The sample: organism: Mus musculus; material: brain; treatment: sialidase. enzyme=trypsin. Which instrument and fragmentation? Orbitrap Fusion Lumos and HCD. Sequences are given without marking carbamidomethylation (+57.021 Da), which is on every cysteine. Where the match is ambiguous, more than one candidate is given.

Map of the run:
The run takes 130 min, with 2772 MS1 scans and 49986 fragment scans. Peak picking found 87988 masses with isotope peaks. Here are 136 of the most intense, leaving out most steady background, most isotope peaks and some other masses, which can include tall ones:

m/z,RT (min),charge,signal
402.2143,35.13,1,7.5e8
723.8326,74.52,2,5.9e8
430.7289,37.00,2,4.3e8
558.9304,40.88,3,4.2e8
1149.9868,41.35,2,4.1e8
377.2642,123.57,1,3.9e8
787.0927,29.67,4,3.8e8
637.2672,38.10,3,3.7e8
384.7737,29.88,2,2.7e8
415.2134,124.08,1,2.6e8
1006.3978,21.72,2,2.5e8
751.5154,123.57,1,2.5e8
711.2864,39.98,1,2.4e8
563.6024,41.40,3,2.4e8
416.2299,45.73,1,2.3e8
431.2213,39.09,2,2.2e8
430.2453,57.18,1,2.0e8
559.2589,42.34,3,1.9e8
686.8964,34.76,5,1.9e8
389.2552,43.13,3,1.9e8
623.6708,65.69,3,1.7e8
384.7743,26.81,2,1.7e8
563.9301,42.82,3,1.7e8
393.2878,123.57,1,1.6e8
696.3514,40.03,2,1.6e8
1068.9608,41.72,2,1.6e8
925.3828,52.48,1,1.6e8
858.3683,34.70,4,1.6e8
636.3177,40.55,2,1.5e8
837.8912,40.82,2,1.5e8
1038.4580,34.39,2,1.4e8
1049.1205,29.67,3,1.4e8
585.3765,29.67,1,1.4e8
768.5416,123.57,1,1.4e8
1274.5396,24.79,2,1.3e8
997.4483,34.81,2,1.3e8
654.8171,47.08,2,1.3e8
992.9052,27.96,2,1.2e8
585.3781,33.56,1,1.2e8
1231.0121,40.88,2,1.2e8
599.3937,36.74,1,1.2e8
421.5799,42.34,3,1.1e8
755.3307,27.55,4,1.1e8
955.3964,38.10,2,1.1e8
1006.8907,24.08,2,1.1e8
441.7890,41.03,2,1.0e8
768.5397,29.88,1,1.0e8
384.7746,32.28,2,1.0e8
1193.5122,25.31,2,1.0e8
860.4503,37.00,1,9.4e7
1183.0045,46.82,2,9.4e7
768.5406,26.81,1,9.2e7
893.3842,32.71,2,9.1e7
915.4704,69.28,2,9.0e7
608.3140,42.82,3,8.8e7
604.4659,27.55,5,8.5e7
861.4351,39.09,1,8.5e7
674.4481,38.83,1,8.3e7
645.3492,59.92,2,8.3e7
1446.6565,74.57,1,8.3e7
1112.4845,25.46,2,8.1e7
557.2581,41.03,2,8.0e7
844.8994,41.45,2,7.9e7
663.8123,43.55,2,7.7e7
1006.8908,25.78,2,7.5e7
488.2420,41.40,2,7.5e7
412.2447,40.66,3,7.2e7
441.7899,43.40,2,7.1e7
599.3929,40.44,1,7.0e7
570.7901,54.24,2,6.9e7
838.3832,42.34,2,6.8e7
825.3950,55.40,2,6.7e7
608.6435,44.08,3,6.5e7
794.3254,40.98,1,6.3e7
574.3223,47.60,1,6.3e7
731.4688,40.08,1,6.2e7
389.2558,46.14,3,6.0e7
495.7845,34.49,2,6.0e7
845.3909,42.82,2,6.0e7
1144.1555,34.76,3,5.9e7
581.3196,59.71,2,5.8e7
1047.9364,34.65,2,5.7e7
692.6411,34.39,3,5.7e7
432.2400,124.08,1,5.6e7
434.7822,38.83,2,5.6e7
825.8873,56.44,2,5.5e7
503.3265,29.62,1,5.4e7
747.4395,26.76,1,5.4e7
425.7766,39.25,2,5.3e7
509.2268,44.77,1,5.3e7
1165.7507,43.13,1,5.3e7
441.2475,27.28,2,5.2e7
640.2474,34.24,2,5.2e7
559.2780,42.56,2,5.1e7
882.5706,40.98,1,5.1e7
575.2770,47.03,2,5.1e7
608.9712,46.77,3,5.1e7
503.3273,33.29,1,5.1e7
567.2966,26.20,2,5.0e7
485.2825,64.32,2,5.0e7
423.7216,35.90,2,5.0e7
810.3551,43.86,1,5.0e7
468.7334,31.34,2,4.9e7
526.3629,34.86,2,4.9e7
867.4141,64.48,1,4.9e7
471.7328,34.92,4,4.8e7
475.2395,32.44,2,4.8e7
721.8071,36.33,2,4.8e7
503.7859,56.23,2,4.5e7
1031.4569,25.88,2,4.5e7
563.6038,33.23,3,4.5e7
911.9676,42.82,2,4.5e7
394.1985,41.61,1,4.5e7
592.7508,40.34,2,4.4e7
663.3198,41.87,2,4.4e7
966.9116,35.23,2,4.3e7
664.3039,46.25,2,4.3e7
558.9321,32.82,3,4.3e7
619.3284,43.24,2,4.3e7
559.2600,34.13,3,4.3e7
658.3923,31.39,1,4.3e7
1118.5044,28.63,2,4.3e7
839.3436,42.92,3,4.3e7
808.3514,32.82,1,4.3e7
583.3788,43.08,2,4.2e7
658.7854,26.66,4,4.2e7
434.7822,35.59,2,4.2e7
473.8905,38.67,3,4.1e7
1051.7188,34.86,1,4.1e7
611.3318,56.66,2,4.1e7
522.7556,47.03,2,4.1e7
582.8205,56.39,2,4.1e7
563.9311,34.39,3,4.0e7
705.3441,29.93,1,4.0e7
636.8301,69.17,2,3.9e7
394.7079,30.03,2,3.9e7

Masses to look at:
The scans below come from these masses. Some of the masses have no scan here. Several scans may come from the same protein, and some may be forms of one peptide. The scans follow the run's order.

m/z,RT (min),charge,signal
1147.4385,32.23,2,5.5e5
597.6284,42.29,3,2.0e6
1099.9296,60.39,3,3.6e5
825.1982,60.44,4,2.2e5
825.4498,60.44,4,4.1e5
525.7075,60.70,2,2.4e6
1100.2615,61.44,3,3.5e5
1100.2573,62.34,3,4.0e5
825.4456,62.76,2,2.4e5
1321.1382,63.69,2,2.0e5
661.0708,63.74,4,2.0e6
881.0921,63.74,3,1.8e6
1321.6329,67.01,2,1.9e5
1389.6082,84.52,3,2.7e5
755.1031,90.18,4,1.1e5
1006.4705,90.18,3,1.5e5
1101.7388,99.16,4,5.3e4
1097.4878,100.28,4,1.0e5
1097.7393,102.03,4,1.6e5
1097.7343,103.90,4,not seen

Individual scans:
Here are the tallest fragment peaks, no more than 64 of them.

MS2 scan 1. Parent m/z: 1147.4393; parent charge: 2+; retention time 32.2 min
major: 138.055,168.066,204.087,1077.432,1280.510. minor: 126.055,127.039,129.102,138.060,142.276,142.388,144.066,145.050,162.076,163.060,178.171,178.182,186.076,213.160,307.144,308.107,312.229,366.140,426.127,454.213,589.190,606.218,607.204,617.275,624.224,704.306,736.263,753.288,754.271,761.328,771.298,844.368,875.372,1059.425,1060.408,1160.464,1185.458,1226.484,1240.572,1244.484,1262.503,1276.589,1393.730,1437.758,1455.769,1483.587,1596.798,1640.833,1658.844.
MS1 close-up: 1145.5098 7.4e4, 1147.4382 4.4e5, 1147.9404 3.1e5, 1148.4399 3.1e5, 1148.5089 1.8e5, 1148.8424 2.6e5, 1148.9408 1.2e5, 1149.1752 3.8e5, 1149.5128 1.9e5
Fragment assignments: y2 (307.14), y3 (454.21), y4 (617.28), y5 (704.31), y6 (761.33), y7 (875.37), b6 (624.22), b7 (771.30), y1-18 (129.10), b6-18 (606.22), b6-17 (607.20), b7-18 (753.29), b7-17 (754.27), oxonium HexNAc fragment (138.06), oxonium HexNAc fragment (144.07), oxonium HexNAc-2H2O (168.07), oxonium HexNAc-H2O (186.08), oxonium HexNAc (204.09), oxonium HexHexNAc (366.14), Y0 (1077.43), Y1 (1280.51), Y2 (1483.59), FC internal (308.11)
Putative peptide: SDNGSYFCK, glycosylated (about 1216 Da of glycan, composition uncertain)
How sure: probable, 90%
Source protein: Tyrosine-protein kinase Mer (Mertk, Q60805)

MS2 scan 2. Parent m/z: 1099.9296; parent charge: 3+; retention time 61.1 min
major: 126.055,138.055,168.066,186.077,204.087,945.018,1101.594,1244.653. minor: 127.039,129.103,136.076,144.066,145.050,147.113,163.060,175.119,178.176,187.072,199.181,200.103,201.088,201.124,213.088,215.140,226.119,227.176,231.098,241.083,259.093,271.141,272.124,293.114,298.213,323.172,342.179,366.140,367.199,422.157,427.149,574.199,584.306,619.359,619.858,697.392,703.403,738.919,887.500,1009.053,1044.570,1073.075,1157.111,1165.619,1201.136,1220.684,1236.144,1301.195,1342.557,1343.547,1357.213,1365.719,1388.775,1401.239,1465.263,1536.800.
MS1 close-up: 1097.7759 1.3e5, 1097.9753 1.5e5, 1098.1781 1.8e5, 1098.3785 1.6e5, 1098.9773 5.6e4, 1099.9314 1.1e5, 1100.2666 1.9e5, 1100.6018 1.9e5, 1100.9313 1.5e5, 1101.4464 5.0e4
Fragment assignments: y1 (175.12), y8 (887.50), y11^2 (619.36), y13^2 (703.40), y14^2 (738.92), y18^2 (945.02), y19^2 (1009.05), y20^2 (1044.57), y21^2 (1073.08), y22^2 (1101.59), y23^2 (1165.62), y24^2 (1201.14), y25^2 (1244.65), y26^2 (1301.20), y27^2 (1365.72), y28^2 (1401.24), y29^2 (1465.26), b2 (227.18), b3 (298.21), b7 (697.39), y11-17 (1220.68), y13-17 (1388.78), y23-17^2 (1157.11), y25-17^2 (1236.14), y27-17^2 (1357.21), a2 (199.18), AAQ internal (271.14), AAQA internal (342.18), y11^2 isotope (619.86)
Putative peptide: ILAAQAQ[Deamidated]LSAQGGAQPSVEAPAPPRPTATQLTR
How sure: confident, 98%
Source protein: Mitochondrial glutamate carrier 1 (Slc25a22, Q9D6M3)

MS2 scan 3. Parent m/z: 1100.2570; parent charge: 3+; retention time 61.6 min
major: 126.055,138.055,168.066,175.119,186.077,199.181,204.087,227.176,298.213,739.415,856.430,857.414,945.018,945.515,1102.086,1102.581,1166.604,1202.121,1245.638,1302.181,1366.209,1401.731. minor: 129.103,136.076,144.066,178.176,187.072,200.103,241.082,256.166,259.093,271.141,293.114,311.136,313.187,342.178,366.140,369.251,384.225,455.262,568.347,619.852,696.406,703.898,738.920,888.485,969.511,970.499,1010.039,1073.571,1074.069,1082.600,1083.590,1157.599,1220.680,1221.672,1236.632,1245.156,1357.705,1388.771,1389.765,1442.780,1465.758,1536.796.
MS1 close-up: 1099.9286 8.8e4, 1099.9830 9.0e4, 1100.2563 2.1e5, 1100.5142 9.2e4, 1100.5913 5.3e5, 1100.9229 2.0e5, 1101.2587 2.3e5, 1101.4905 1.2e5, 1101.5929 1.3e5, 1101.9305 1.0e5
Against scan 2, this peptide measures about 0.98 Da heavier. Recurring here: scan 2's b2, b3 and y1. Moved by the same mass, divided by the ion's charge: scan 2's y8 to 888.49, y11^2 to 619.85, y13^2 to 703.90, y14^2 to 739.42, y18^2 to 945.52.
Fragment assignments: y1 (175.12), y8 (888.49), y11^2 (619.85), y13^2 (703.90), y14^2 (739.42), y18^2 (945.52), y19^2 (1010.04), y21^2 (1074.07), y22^2 (1102.58), y23^2 (1166.60), y24^2 (1202.12), y25^2 (1245.64), y26^2 (1302.18), y27^2 (1366.21), y28^2 (1401.73), y29^2 (1465.76), y31^2 (1536.80), b2 (227.18), b3 (298.21), b4 (369.25), b6 (568.35), b7 (696.41), y11-18 (1220.68), y11-17 (1221.67), y13-18 (1388.77), y13-17 (1389.77), y23-18^2 (1157.60), y25-18^2 (1236.63), y27-17^2 (1357.71), a2 (199.18), AQ internal (200.10), LAA internal (256.17), AAQ internal (271.14), AQL internal (313.19), AAQA internal (342.18), LAAQ internal (384.23)
Putative peptide: ILAAQAQLSAQGGAQ[Deamidated]PSVEAPAPPRPTATQ[Deamidated]LTR
How sure: likely, 65%
Next best: ILAAQAQLSAQ[Deamidated]GGAQPSVEAPAPPRPTATQ[Deamidated]LTR (unlikely, 35%)
Source protein: Mitochondrial glutamate carrier 1 (Slc25a22, Q9D6M3)

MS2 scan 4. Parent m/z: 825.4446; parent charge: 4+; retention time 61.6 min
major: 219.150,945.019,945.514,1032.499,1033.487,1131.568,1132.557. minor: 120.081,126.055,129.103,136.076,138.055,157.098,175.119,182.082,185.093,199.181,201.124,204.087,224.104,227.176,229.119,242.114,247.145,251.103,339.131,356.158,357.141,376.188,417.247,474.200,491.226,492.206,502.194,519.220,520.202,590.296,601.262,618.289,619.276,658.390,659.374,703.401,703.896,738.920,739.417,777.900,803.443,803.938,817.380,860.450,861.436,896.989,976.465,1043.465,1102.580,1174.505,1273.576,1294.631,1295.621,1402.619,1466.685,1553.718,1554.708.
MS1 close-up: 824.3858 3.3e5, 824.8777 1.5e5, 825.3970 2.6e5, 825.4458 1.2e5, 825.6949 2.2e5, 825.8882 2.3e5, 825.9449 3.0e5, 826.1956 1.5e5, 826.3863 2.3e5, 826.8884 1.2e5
Compared with scan 2, the neutral mass is about 0.98 Da heavier. The peaks in common include that scan's b2 and y1. Moved by the same mass, divided by the ion's charge: that scan's y13^2 to 703.90, y14^2 to 739.42, y18^2 to 945.51.
Fragment assignments: y1 (175.12), y13^2 (703.90), y14^2 (739.42), y15^2 (803.94), y17^2 (896.99), y18^2 (945.51), y22^2 (1102.58), b2 (227.18), a2 (199.18)
Putative peptide: ILAAQAQLSAQGGAQ[Deamidated]PSVEAPAPPRPTATQ[Deamidated]LTR
How sure: likely, 65%
Next best: ILAAQ[Deamidated]AQLSAQGGAQPSVEAPAPPRPTATQ[Deamidated]LTR (unlikely, 5%); ILAAQAQ[Deamidated]LSAQGGAQPSVEAPAPPRPTATQ[Deamidated]LTR (unlikely, 5%); ILAAQAQLSAQ[Deamidated]GGAQPSVEAPAPPRPTATQ[Deamidated]LTR (unlikely, 5%); other (unlikely, 20%)
Source protein: Mitochondrial glutamate carrier 1 (Slc25a22, Q9D6M3), if the peptide is right

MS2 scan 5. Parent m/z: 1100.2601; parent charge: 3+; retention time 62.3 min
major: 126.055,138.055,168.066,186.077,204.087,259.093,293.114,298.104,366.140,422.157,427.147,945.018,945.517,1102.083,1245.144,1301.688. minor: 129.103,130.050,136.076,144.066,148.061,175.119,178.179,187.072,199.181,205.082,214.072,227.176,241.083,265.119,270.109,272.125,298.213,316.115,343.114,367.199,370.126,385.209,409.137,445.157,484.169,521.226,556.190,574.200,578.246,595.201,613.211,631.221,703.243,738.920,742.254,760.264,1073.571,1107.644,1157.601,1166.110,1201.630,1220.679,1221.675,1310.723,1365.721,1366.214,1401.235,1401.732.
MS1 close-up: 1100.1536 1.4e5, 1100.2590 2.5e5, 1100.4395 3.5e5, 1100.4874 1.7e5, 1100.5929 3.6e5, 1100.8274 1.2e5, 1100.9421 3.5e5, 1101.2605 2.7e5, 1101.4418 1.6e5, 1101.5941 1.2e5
Fragment assignments: y1 (175.12), y14^2 (738.92), y18^2 (945.02), y21^2 (1073.57), y22^2 (1102.08), y23^2 (1166.11), y24^2 (1201.63), y25^2 (1245.14), y26^2 (1301.69), y27^2 (1365.72), y28^2 (1401.24), b2 (227.18), b3 (298.21), y11-17 (1220.68), y23-17^2 (1157.60), a2 (199.18), y18^2 isotope (945.52), y11-17 isotope (1221.68), y27^2 isotope (1366.21), y28^2 isotope (1401.73)
Putative peptide: ILAAQAQLSAQGGAQ[Deamidated]PSVEAPAPPRPTATQLTR as its M+1 isotope
How sure: likely, 75%
Next best: ILAAQ[Deamidated]AQLSAQGGAQ[Deamidated]PSVEAPAPPRPTATQLTR (unlikely, 5%); ILAAQAQ[Deamidated]LSAQGGAQ[Deamidated]PSVEAPAPPRPTATQLTR (unlikely, 5%)
Source protein: Mitochondrial glutamate carrier 1 (Slc25a22, Q9D6M3)

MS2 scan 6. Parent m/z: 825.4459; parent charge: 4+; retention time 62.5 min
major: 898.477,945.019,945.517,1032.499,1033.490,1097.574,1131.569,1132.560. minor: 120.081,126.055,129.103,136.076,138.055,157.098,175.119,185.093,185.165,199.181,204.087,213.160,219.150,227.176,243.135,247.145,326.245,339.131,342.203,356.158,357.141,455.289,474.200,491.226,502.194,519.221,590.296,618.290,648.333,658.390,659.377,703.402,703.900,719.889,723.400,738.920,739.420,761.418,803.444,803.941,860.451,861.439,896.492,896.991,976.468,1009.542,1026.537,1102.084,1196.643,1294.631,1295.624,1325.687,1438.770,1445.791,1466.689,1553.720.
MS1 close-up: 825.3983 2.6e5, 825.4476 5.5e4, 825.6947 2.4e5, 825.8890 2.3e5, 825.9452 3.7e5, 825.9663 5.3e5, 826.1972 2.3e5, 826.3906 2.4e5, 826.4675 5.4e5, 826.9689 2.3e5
Fragment assignments: y1 (175.12), y13^2 (703.90), y14^2 (739.42), y15^2 (803.94), y17^2 (896.99), y18^2 (945.52), y19^2 (1009.54), y22^2 (1102.08), b2 (227.18), b25-18^2 (1196.64), a2 (199.18)
Putative peptide: ILAAQAQLSAQGGAQPSVEAPAPPRPTATQ[Deamidated]LTR as its M+1 isotope
How sure: unlikely, 35%
Next best: ILAAQ[Deamidated]AQLSAQGGAQPSVEAPAPPRPTATQ[Deamidated]LTR (unlikely, 20%); ILAAQAQ[Deamidated]LSAQGGAQPSVEAPAPPRPTATQ[Deamidated]LTR (unlikely, 15%); ILAAQAQLSAQ[Deamidated]GGAQPSVEAPAPPRPTATQ[Deamidated]LTR (unlikely, 15%); other (unlikely, 15%)
Source protein: Mitochondrial glutamate carrier 1 (Slc25a22, Q9D6M3)

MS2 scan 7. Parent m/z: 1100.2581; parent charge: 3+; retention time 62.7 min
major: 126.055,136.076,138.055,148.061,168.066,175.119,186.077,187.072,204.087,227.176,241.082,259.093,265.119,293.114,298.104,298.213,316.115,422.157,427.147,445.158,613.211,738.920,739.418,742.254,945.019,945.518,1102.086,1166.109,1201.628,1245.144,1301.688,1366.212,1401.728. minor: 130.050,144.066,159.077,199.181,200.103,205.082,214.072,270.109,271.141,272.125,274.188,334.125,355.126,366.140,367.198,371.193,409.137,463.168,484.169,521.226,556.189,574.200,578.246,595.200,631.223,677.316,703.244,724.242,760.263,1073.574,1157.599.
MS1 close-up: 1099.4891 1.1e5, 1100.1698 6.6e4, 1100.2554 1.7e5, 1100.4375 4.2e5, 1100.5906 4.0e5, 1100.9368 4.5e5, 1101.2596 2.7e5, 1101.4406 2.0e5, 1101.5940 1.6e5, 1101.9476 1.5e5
Against scan 2, the neutral mass is about 0.99 Da heavier. Shared peaks include that scan's b2, b3, y1, y14^2 and y18^2. Moved by the same mass, divided by the ion's charge: scan 2's y21^2 to 1073.57, y22^2 to 1102.09, y23^2 to 1166.11, y24^2 to 1201.63, y25^2 to 1245.14.
Fragment assignments: y1 (175.12), y14^2 (738.92), y18^2 (945.02), y21^2 (1073.57), y22^2 (1102.09), y23^2 (1166.11), y24^2 (1201.63), y25^2 (1245.14), y26^2 (1301.69), y27^2 (1366.21), y28^2 (1401.73), b2 (227.18), b3 (298.21), y23-17^2 (1157.60), a2 (199.18), AAQ internal (271.14), PTAT internal (371.19), y14^2 isotope (739.42), y18^2 isotope (945.52)
Putative peptide: ILAAQAQ[Deamidated]LSAQGGAQ[Deamidated]PSVEAPAPPRPTATQLTR
How sure: likely, 75%
Next best: ILAAQAQ[Deamidated]LSAQGGAQPSVEAPAPPRPTATQ[Deamidated]LTR (unlikely, 10%)
Source protein: Mitochondrial glutamate carrier 1 (Slc25a22, Q9D6M3)

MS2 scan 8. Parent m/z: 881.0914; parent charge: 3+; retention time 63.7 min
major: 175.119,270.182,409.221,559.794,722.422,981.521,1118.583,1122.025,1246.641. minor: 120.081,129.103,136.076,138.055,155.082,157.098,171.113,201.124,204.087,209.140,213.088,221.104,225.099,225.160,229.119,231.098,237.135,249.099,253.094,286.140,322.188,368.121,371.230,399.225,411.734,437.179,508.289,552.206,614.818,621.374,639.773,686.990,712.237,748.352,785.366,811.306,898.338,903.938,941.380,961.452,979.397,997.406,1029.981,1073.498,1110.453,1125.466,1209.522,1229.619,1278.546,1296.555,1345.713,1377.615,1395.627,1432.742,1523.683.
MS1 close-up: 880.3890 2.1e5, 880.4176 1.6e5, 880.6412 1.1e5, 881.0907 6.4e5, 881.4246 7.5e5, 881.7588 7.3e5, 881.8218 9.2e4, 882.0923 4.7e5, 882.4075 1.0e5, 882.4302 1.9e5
Fragment assignments: y1 (175.12), y2 (322.19), y3 (409.22), y4 (508.29), y5 (621.37), y6 (722.42), y8 (981.52), y9 (1118.58), y9^2 (559.79), y10 (1246.64), y11 (1345.71), y12 (1432.74), y15^2 (903.94), y16^2 (961.45), y17^2 (1029.98), y18^2 (1073.50), y19^2 (1122.03), b2 (171.11), b3 (270.18), b4 (399.23), b10 (1110.45), b11 (1209.52), b12 (1296.56), b13 (1395.63), b14 (1523.68), y10-17 (1229.62), y10-18^2 (614.82), b12-18 (1278.55), b12-18^2 (639.77), b13-18 (1377.62), a4 (371.23), GV-28 internal (129.10), GV internal (157.10), VE-28 internal (201.12), HV-28 internal (209.14), SH internal (225.10), VE internal (229.12), HV internal (237.14), HD internal (253.09), GVE internal (286.14), HDD internal (368.12), PSHD internal (437.18), PSHDD internal (552.21), PSHDDC internal (712.24), imm F (120.08)
Putative peptide: LGVEPSHDDCVSVQHVCTIVSFR
How sure: confident, 99%
Source protein: Hexokinase-1 (Hk1, P17710)

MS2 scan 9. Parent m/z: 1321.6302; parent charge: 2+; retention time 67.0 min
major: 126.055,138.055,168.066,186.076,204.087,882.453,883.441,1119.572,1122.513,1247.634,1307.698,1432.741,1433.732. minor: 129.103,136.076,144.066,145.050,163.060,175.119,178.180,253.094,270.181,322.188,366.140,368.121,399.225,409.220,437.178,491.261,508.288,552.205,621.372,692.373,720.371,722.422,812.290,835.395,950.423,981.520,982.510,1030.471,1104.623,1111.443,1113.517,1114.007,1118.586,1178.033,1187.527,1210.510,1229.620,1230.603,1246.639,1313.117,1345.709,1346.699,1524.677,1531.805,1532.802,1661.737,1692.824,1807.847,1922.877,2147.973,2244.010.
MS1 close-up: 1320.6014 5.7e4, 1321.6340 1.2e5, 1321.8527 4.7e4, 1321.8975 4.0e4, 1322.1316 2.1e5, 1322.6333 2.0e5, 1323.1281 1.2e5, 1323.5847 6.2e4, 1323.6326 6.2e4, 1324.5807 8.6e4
Against scan 8, this peptide measures about 0.99 Da heavier. The peaks in common include scan 8's y1, y2, y3, y4, y5, y6, y8 and y9. Shifted by that mass, divided by the ion's charge: scan 8's b14 to 1524.68, y10 to 1247.63, y11 to 1346.70, y12 to 1433.73, y17^2 to 1030.47.
Fragment assignments: y1 (175.12), y2 (322.19), y3 (409.22), y4 (508.29), y5 (621.37), y6 (722.42), y7 (882.45), y8 (981.52), y9 (1118.59), y10 (1247.63), y11 (1346.70), y12 (1433.73), y13 (1532.80), y14 (1692.82), y15 (1807.85), y16 (1922.88), y17^2 (1030.47), y19 (2244.01), y19^2 (1122.51), b3 (270.18), b4 (399.23), b7 (720.37), b8 (835.40), b9 (950.42), b14 (1524.68), b15 (1661.74), y4-17 (491.26), y10-18 (1229.62), y10-17 (1230.60), y19-18^2 (1113.52), y19-17^2 (1114.01), y20-18^2 (1178.03), a7 (692.37), precursor-17^2 (1313.12), HD internal (253.09), HDD internal (368.12), PSHD internal (437.18), PSHDD internal (552.21)
Putative peptide: LGVEPSHDDCVSVQ[Deamidated]HVCTIVSFR
How sure: possible, 55%
Next best: other (possible, 45%)
Source protein: Hexokinase-1 (Hk1, P17710), if the peptide is right

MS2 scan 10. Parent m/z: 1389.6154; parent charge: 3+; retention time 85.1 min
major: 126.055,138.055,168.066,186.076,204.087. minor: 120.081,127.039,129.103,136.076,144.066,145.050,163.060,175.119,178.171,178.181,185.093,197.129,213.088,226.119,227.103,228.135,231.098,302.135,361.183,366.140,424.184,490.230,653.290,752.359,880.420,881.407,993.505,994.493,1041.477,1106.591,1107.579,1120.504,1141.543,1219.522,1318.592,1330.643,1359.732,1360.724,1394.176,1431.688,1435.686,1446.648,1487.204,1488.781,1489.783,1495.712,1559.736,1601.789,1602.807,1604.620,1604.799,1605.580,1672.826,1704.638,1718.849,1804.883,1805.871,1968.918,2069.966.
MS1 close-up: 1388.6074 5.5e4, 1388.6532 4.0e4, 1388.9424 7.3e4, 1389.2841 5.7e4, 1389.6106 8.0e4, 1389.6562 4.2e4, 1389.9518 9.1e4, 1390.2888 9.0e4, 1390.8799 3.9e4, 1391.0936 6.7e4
Fragment assignments: y1 (175.12), b3 (302.14), b10 (1219.52), b11 (1318.59), b13 (1446.65), b14 (1559.74), oxonium HexNAc fragment (138.06), oxonium HexNAc fragment (144.07), oxonium HexNAc-2H2O (168.07), oxonium HexNAc-H2O (186.08), oxonium HexNAc (204.09), oxonium HexHexNAc (366.14), Y0^2 (1394.18), Y1^2 (1495.71), NI internal (228.14), imm Y (136.08)
Putative peptide: SVDVYNIMCHVAGITPLPNN[Glycan:HexNAc2Hex6]GSWSR as its M+1 isotope
How sure: probable, 90%
Source protein: Glycerophosphocholine cholinephosphodiesterase ENPP6 (Enpp6, Q8BGN3)

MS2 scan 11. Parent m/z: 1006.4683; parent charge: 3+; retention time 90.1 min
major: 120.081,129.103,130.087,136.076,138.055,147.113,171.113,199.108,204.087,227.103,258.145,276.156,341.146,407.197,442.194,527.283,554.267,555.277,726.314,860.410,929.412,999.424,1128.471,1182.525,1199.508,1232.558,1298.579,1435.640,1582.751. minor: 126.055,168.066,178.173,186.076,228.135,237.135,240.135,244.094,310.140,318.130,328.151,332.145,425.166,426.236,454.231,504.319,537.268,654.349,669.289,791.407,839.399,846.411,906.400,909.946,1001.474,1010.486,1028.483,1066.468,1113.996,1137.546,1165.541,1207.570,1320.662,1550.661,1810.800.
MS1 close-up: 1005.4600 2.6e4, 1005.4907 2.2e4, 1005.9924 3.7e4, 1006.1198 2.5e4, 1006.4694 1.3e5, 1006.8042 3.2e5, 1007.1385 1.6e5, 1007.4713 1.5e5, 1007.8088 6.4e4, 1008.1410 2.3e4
Fragment assignments: y1 (147.11), y2 (276.16), y3 (407.20), y4 (554.27), y5 (669.29), y6 (726.31), y7 (839.40), y8 (999.42), y9 (1128.47), y10 (1199.51), y11 (1298.58), y12 (1435.64), y13 (1550.66), y20^2 (1114.00), y21^2 (1182.53), b2 (199.11), b3 (328.15), b4 (442.19), b5 (555.28), b6 (654.35), b7 (791.41), b12 (1207.57), b13 (1320.66), b15 (1582.75), b16^2 (860.41), b17^2 (909.95), b23^2 (1232.56), y1-18 (129.10), y1-17 (130.09), y2-18 (258.15), b3-18 (310.14), b4-17 (425.17), b5-18 (537.27), b19-17^2 (1001.47), b21-18^2 (1137.55), a2 (171.11), a5 (527.28), PE internal (227.10), NI internal (228.14), VH internal (237.14), EN internal (244.09), PEN internal (341.15), PENI internal (454.23), imm F (120.08)
Putative peptide: TPENIVHGSGSQLFDHVAECLGDFMEK
How sure: confident, 99%
Source protein: Hexokinase-1 (Hk1, P17710)

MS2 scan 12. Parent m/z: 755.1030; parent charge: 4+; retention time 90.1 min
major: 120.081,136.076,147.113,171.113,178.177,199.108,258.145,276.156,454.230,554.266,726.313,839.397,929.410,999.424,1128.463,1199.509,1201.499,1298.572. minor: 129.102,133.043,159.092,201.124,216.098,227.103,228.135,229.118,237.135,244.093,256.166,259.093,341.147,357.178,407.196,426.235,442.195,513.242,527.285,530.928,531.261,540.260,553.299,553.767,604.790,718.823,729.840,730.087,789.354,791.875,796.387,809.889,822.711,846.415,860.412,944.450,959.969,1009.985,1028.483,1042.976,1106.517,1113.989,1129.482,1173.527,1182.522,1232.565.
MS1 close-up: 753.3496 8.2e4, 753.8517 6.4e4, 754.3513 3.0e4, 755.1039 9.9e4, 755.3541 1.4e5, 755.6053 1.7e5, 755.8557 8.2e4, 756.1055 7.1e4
Same neutral mass as scan 11, in a different charge state and at about the same time. Recurring here: scan 11's y6, y7, y8, y9, y10, y11, y20^2 and y21^2.
Fragment assignments: y1 (147.11), y2 (276.16), y3 (407.20), y4 (554.27), y6 (726.31), y7 (839.40), y8 (999.42), y9 (1128.46), y10 (1199.51), y11 (1298.57), y20^2 (1113.99), y21^2 (1182.52), y26^4 (729.84), b2 (199.11), b4 (442.20), b11^2 (540.26), b15^2 (791.88), b16^2 (860.41), b19^2 (1009.99), b23^2 (1232.57), y1-18 (129.10), y2-18 (258.15), y21-18^2 (1173.53), b11-18^2 (531.26), a2 (171.11), SQ internal (216.10), PE internal (227.10), NI internal (228.14), VH internal (237.14), EN internal (244.09), PEN internal (341.15), ENI internal (357.18), PENI internal (454.23), PENIV internal (553.30), imm F (120.08), imm C(cam) (133.04), y26^4 isotope (730.09)
Putative peptide: TPENIVHGSGSQLFDHVAECLGDFMEK
How sure: confident, 99%
Source protein: Hexokinase-1 (Hk1, P17710)

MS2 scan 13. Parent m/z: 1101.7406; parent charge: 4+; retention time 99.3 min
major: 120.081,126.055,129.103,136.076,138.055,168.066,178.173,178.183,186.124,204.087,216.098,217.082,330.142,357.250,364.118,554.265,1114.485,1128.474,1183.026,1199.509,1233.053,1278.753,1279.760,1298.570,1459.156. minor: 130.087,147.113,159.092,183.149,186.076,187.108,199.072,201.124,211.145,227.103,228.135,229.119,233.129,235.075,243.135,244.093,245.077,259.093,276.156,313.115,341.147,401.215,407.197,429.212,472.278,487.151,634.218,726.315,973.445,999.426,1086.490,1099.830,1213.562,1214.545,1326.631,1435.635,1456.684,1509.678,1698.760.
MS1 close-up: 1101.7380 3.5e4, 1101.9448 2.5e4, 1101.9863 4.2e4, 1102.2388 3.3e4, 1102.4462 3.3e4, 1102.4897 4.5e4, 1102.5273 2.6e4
Fragment assignments: y1 (147.11), y2 (276.16), y3 (407.20), y4 (554.27), y6 (726.32), y8 (999.43), y9 (1128.47), y10 (1199.51), y11 (1298.57), y12 (1435.64), y20^2 (1114.49), y21^2 (1183.03), y26^2 (1459.16), y27^2 (1509.68), b2 (216.10), b3 (330.14), b4 (429.21), y1-18 (129.10), y1-17 (130.09), b2-17 (199.07), b3-17 (313.12), a4 (401.22), PEN internal (341.15), SM[Oxidation]E internal (364.12), imm F (120.08), imm Y (136.08)
Putative peptide: SQNVSM[Oxidation]ESEVYDTPENIVHGSGSQ[Deamidated]LFDHVAECLGDFMEK as its M+1 isotope
How sure: likely, 80%
Next best: SQNVSM[Oxidation]ESEVYDTPEN[Deamidated]IVHGSGSQLFDHVAECLGDFMEK as its M+1 isotope (unlikely, 5%)
Source protein: Hexokinase-1 (Hk1, P17710)

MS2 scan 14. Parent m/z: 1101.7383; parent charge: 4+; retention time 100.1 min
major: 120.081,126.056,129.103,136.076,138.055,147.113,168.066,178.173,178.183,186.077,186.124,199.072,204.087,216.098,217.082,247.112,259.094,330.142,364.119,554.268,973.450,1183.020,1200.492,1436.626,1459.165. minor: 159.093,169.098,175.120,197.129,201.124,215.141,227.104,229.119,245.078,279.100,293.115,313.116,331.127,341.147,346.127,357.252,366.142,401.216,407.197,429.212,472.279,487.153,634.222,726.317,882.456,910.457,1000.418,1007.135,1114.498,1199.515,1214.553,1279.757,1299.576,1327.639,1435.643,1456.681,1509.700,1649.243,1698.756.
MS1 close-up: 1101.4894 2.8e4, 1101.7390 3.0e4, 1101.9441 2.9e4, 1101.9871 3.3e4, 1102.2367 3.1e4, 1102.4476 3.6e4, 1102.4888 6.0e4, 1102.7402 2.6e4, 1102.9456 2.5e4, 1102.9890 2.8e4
Fragment assignments: y1 (147.11), y3 (407.20), y4 (554.27), y6 (726.32), y10 (1199.52), y12 (1435.64), y20^2 (1114.50), y21^2 (1183.02), y26^2 (1459.17), y27^2 (1509.70), b2 (216.10), b3 (330.14), b4 (429.21), y1-18 (129.10), b2-17 (199.07), b3-17 (313.12), a4 (401.22), PEN internal (341.15), ESE internal (346.13), SM[Oxidation]E internal (364.12), imm F (120.08), imm Y (136.08)
Putative peptide: SQNVSM[Oxidation]ESEVYDTPENIVHGSGSQ[Deamidated]LFDHVAECLGDFMEK as its M+1 isotope
How sure: probable, 85%
Next best: other (unlikely, 15%)
Source protein: Hexokinase-1 (Hk1, P17710)

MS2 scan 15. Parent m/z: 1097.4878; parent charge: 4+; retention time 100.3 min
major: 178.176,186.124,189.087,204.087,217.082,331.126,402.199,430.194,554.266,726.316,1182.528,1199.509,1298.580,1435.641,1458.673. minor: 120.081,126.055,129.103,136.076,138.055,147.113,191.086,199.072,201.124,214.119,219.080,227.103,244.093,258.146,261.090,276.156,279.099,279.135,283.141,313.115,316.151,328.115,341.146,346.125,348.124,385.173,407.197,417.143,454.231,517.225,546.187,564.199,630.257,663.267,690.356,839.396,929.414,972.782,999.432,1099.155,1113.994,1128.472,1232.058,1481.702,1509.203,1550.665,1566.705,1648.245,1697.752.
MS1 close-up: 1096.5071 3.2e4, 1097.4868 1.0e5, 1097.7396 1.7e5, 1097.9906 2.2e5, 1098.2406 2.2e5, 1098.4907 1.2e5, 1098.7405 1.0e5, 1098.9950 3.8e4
Relative to scan 11, the neutral mass is about 1369.54 Da heavier. Shared peaks include scan 11's y8, y9, y10, y11, y12, y13, y20^2 and y21^2.
Fragment assignments: y1 (147.11), y2 (276.16), y3 (407.20), y4 (554.27), y6 (726.32), y7 (839.40), y8 (999.43), y9 (1128.47), y10 (1199.51), y11 (1298.58), y12 (1435.64), y13 (1550.67), y20^2 (1113.99), y21^2 (1182.53), y22^2 (1232.06), y26^2 (1458.67), y26^3 (972.78), y27^2 (1509.20), y28^2 (1566.71), y29^2 (1648.25), y29^3 (1099.16), b2 (217.08), b3 (331.13), b4 (430.19), b5 (517.23), y1-18 (129.10), y2-18 (258.15), b2-18 (199.07), b3-18 (313.12), b6-18 (630.26), a2 (189.09), a4 (402.20), NV-28 internal (186.12), SM-28 internal (191.09), NV internal (214.12), SM internal (219.08), PE internal (227.10), Q[Deamidated]N internal (244.09), ME internal (261.09), YD internal (279.10), SEV internal (316.15), ESE-18 internal (328.12), PEN internal (341.15), ESE internal (346.13), SME internal (348.12), PENI internal (454.23), PENIVH internal (690.36), imm F (120.08), imm Y (136.08)
Putative peptide: SQ[Deamidated]NVSMESEVYDTPENIVHGSGSQLFDHVAECLGDFMEK
How sure: probable, 90%
Next best: SQN[Deamidated]VSMESEVYDTPENIVHGSGSQLFDHVAECLGDFMEK (unlikely, 5%)
Source protein: Hexokinase-1 (Hk1, P17710)

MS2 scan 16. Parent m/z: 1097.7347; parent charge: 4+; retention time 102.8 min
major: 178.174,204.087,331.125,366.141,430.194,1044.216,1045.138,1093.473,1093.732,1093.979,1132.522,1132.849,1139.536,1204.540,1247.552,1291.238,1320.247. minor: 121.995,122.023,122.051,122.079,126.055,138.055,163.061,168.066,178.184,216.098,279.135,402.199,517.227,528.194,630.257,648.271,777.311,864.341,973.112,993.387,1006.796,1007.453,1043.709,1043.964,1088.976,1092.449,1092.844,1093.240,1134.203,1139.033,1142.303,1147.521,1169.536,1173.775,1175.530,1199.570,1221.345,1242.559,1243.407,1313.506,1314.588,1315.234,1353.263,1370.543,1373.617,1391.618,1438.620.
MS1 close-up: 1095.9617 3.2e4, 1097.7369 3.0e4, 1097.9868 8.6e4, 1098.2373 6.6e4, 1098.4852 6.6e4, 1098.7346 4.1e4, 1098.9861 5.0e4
Fragment assignments: y37^4 (1043.71), b2 (216.10), b3 (331.13), b4 (430.19), b5 (517.23), b6 (648.27), b7 (777.31), b8 (864.34), b9 (993.39), b10 (1092.45), b12 (1370.54), b6-18 (630.26), a4 (402.20), y37^4 isotope (1043.96), y37^4 2nd isotope (1044.22)
Putative peptide: SQN[Deamidated]VSMESEVYDTPENIVHGSGSQLFDHVAECLGDFMEK as its M+1 isotope
How sure: unlikely, 35%
Next best: SQN[Deamidated]VSMESEVYDTPENIVHGSGSQ[Deamidated]LFDHVAECLGDFMEK (unlikely, 30%); SQN[Deamidated]VSMESEVYDTPEN[Deamidated]IVHGSGSQLFDHVAECLGDFMEK (unlikely, 20%); other (unlikely, 15%)
Source protein: Hexokinase-1 (Hk1, P17710), if the peptide is right

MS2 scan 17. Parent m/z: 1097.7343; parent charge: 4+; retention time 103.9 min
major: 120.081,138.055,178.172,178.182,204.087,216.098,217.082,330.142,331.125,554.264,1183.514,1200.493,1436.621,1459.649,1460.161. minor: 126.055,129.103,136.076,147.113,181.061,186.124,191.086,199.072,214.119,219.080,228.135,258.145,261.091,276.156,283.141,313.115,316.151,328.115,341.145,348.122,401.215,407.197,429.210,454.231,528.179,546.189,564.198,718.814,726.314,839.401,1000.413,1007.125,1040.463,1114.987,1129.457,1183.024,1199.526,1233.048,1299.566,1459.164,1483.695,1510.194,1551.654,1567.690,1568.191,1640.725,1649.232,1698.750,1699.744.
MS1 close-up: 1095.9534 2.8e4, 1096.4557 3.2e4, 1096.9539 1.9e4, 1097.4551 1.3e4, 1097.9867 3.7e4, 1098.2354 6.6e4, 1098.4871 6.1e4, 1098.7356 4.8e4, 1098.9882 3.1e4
Fragment assignments: none made
Putative peptide: not identified

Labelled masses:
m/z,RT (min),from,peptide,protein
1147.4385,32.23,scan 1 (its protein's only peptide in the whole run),"SDNGSYFCK with an N-glycan of about 1216 Da, composition not settled",Mertk (rests on one peptide)
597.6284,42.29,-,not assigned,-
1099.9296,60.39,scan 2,ILAAQAQ[Deamidated]LSAQGGAQPSVEAPAPPRPTATQLTR,Slc25a22
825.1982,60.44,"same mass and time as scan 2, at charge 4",ILAAQAQ[Deamidated]LSAQGGAQPSVEAPAPPRPTATQLTR,Slc25a22
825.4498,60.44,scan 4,ILAAQAQLSAQGGAQ[Deamidated]PSVEAPAPPRPTATQ[Deamidated]LTR (uncertain),"Slc25a22, if the peptide is right"
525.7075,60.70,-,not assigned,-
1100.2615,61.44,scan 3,ILAAQAQLSAQGGAQ[Deamidated]PSVEAPAPPRPTATQ[Deamidated]LTR (site uncertain),Slc25a22
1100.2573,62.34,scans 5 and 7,ILAAQAQ[Deamidated]LSAQGGAQ[Deamidated]PSVEAPAPPRPTATQLTR (site uncertain),Slc25a22
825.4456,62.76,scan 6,ILAAQAQLSAQGGAQPSVEAPAPPRPTATQ[Deamidated]LTR as its M+1 isotope (modification uncertain),Slc25a22
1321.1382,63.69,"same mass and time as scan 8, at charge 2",LGVEPSHDDCVSVQHVCTIVSFR,Hk1
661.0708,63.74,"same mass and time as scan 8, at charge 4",LGVEPSHDDCVSVQHVCTIVSFR,Hk1
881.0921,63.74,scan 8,LGVEPSHDDCVSVQHVCTIVSFR,Hk1
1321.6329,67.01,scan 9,LGVEPSHDDCVSVQ[Deamidated]HVCTIVSFR (uncertain),"Hk1, if the peptide is right"
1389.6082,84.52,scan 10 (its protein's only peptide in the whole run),SVDVYNIMCHVAGITPLPNN[Glycan:HexNAc2Hex6]GSWSR as its M+1 isotope,Enpp6 (rests on one peptide)
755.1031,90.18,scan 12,TPENIVHGSGSQLFDHVAECLGDFMEK,Hk1
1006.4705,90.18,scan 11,TPENIVHGSGSQLFDHVAECLGDFMEK,Hk1
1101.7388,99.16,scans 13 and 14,SQNVSM[Oxidation]ESEVYDTPENIVHGSGSQ[Deamidated]LFDHVAECLGDFMEK as its M+1 isotope,Hk1
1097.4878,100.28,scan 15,SQ[Deamidated]NVSMESEVYDTPENIVHGSGSQLFDHVAECLGDFMEK (site uncertain),Hk1
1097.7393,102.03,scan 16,SQN[Deamidated]VSMESEVYDTPENIVHGSGSQLFDHVAECLGDFMEK as its M+1 isotope (only a guess),"Hk1, if the peptide is right"
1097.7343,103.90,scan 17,not assigned,-

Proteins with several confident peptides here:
- Scans 8, 11, 12, 13, 14 and 15: 3 peptides of Hexokinase-1 (Hk1, P17710). These scans cover residues 158-196 and 415-437 of its 974 residues. Scans 9 and 16 may belong here too.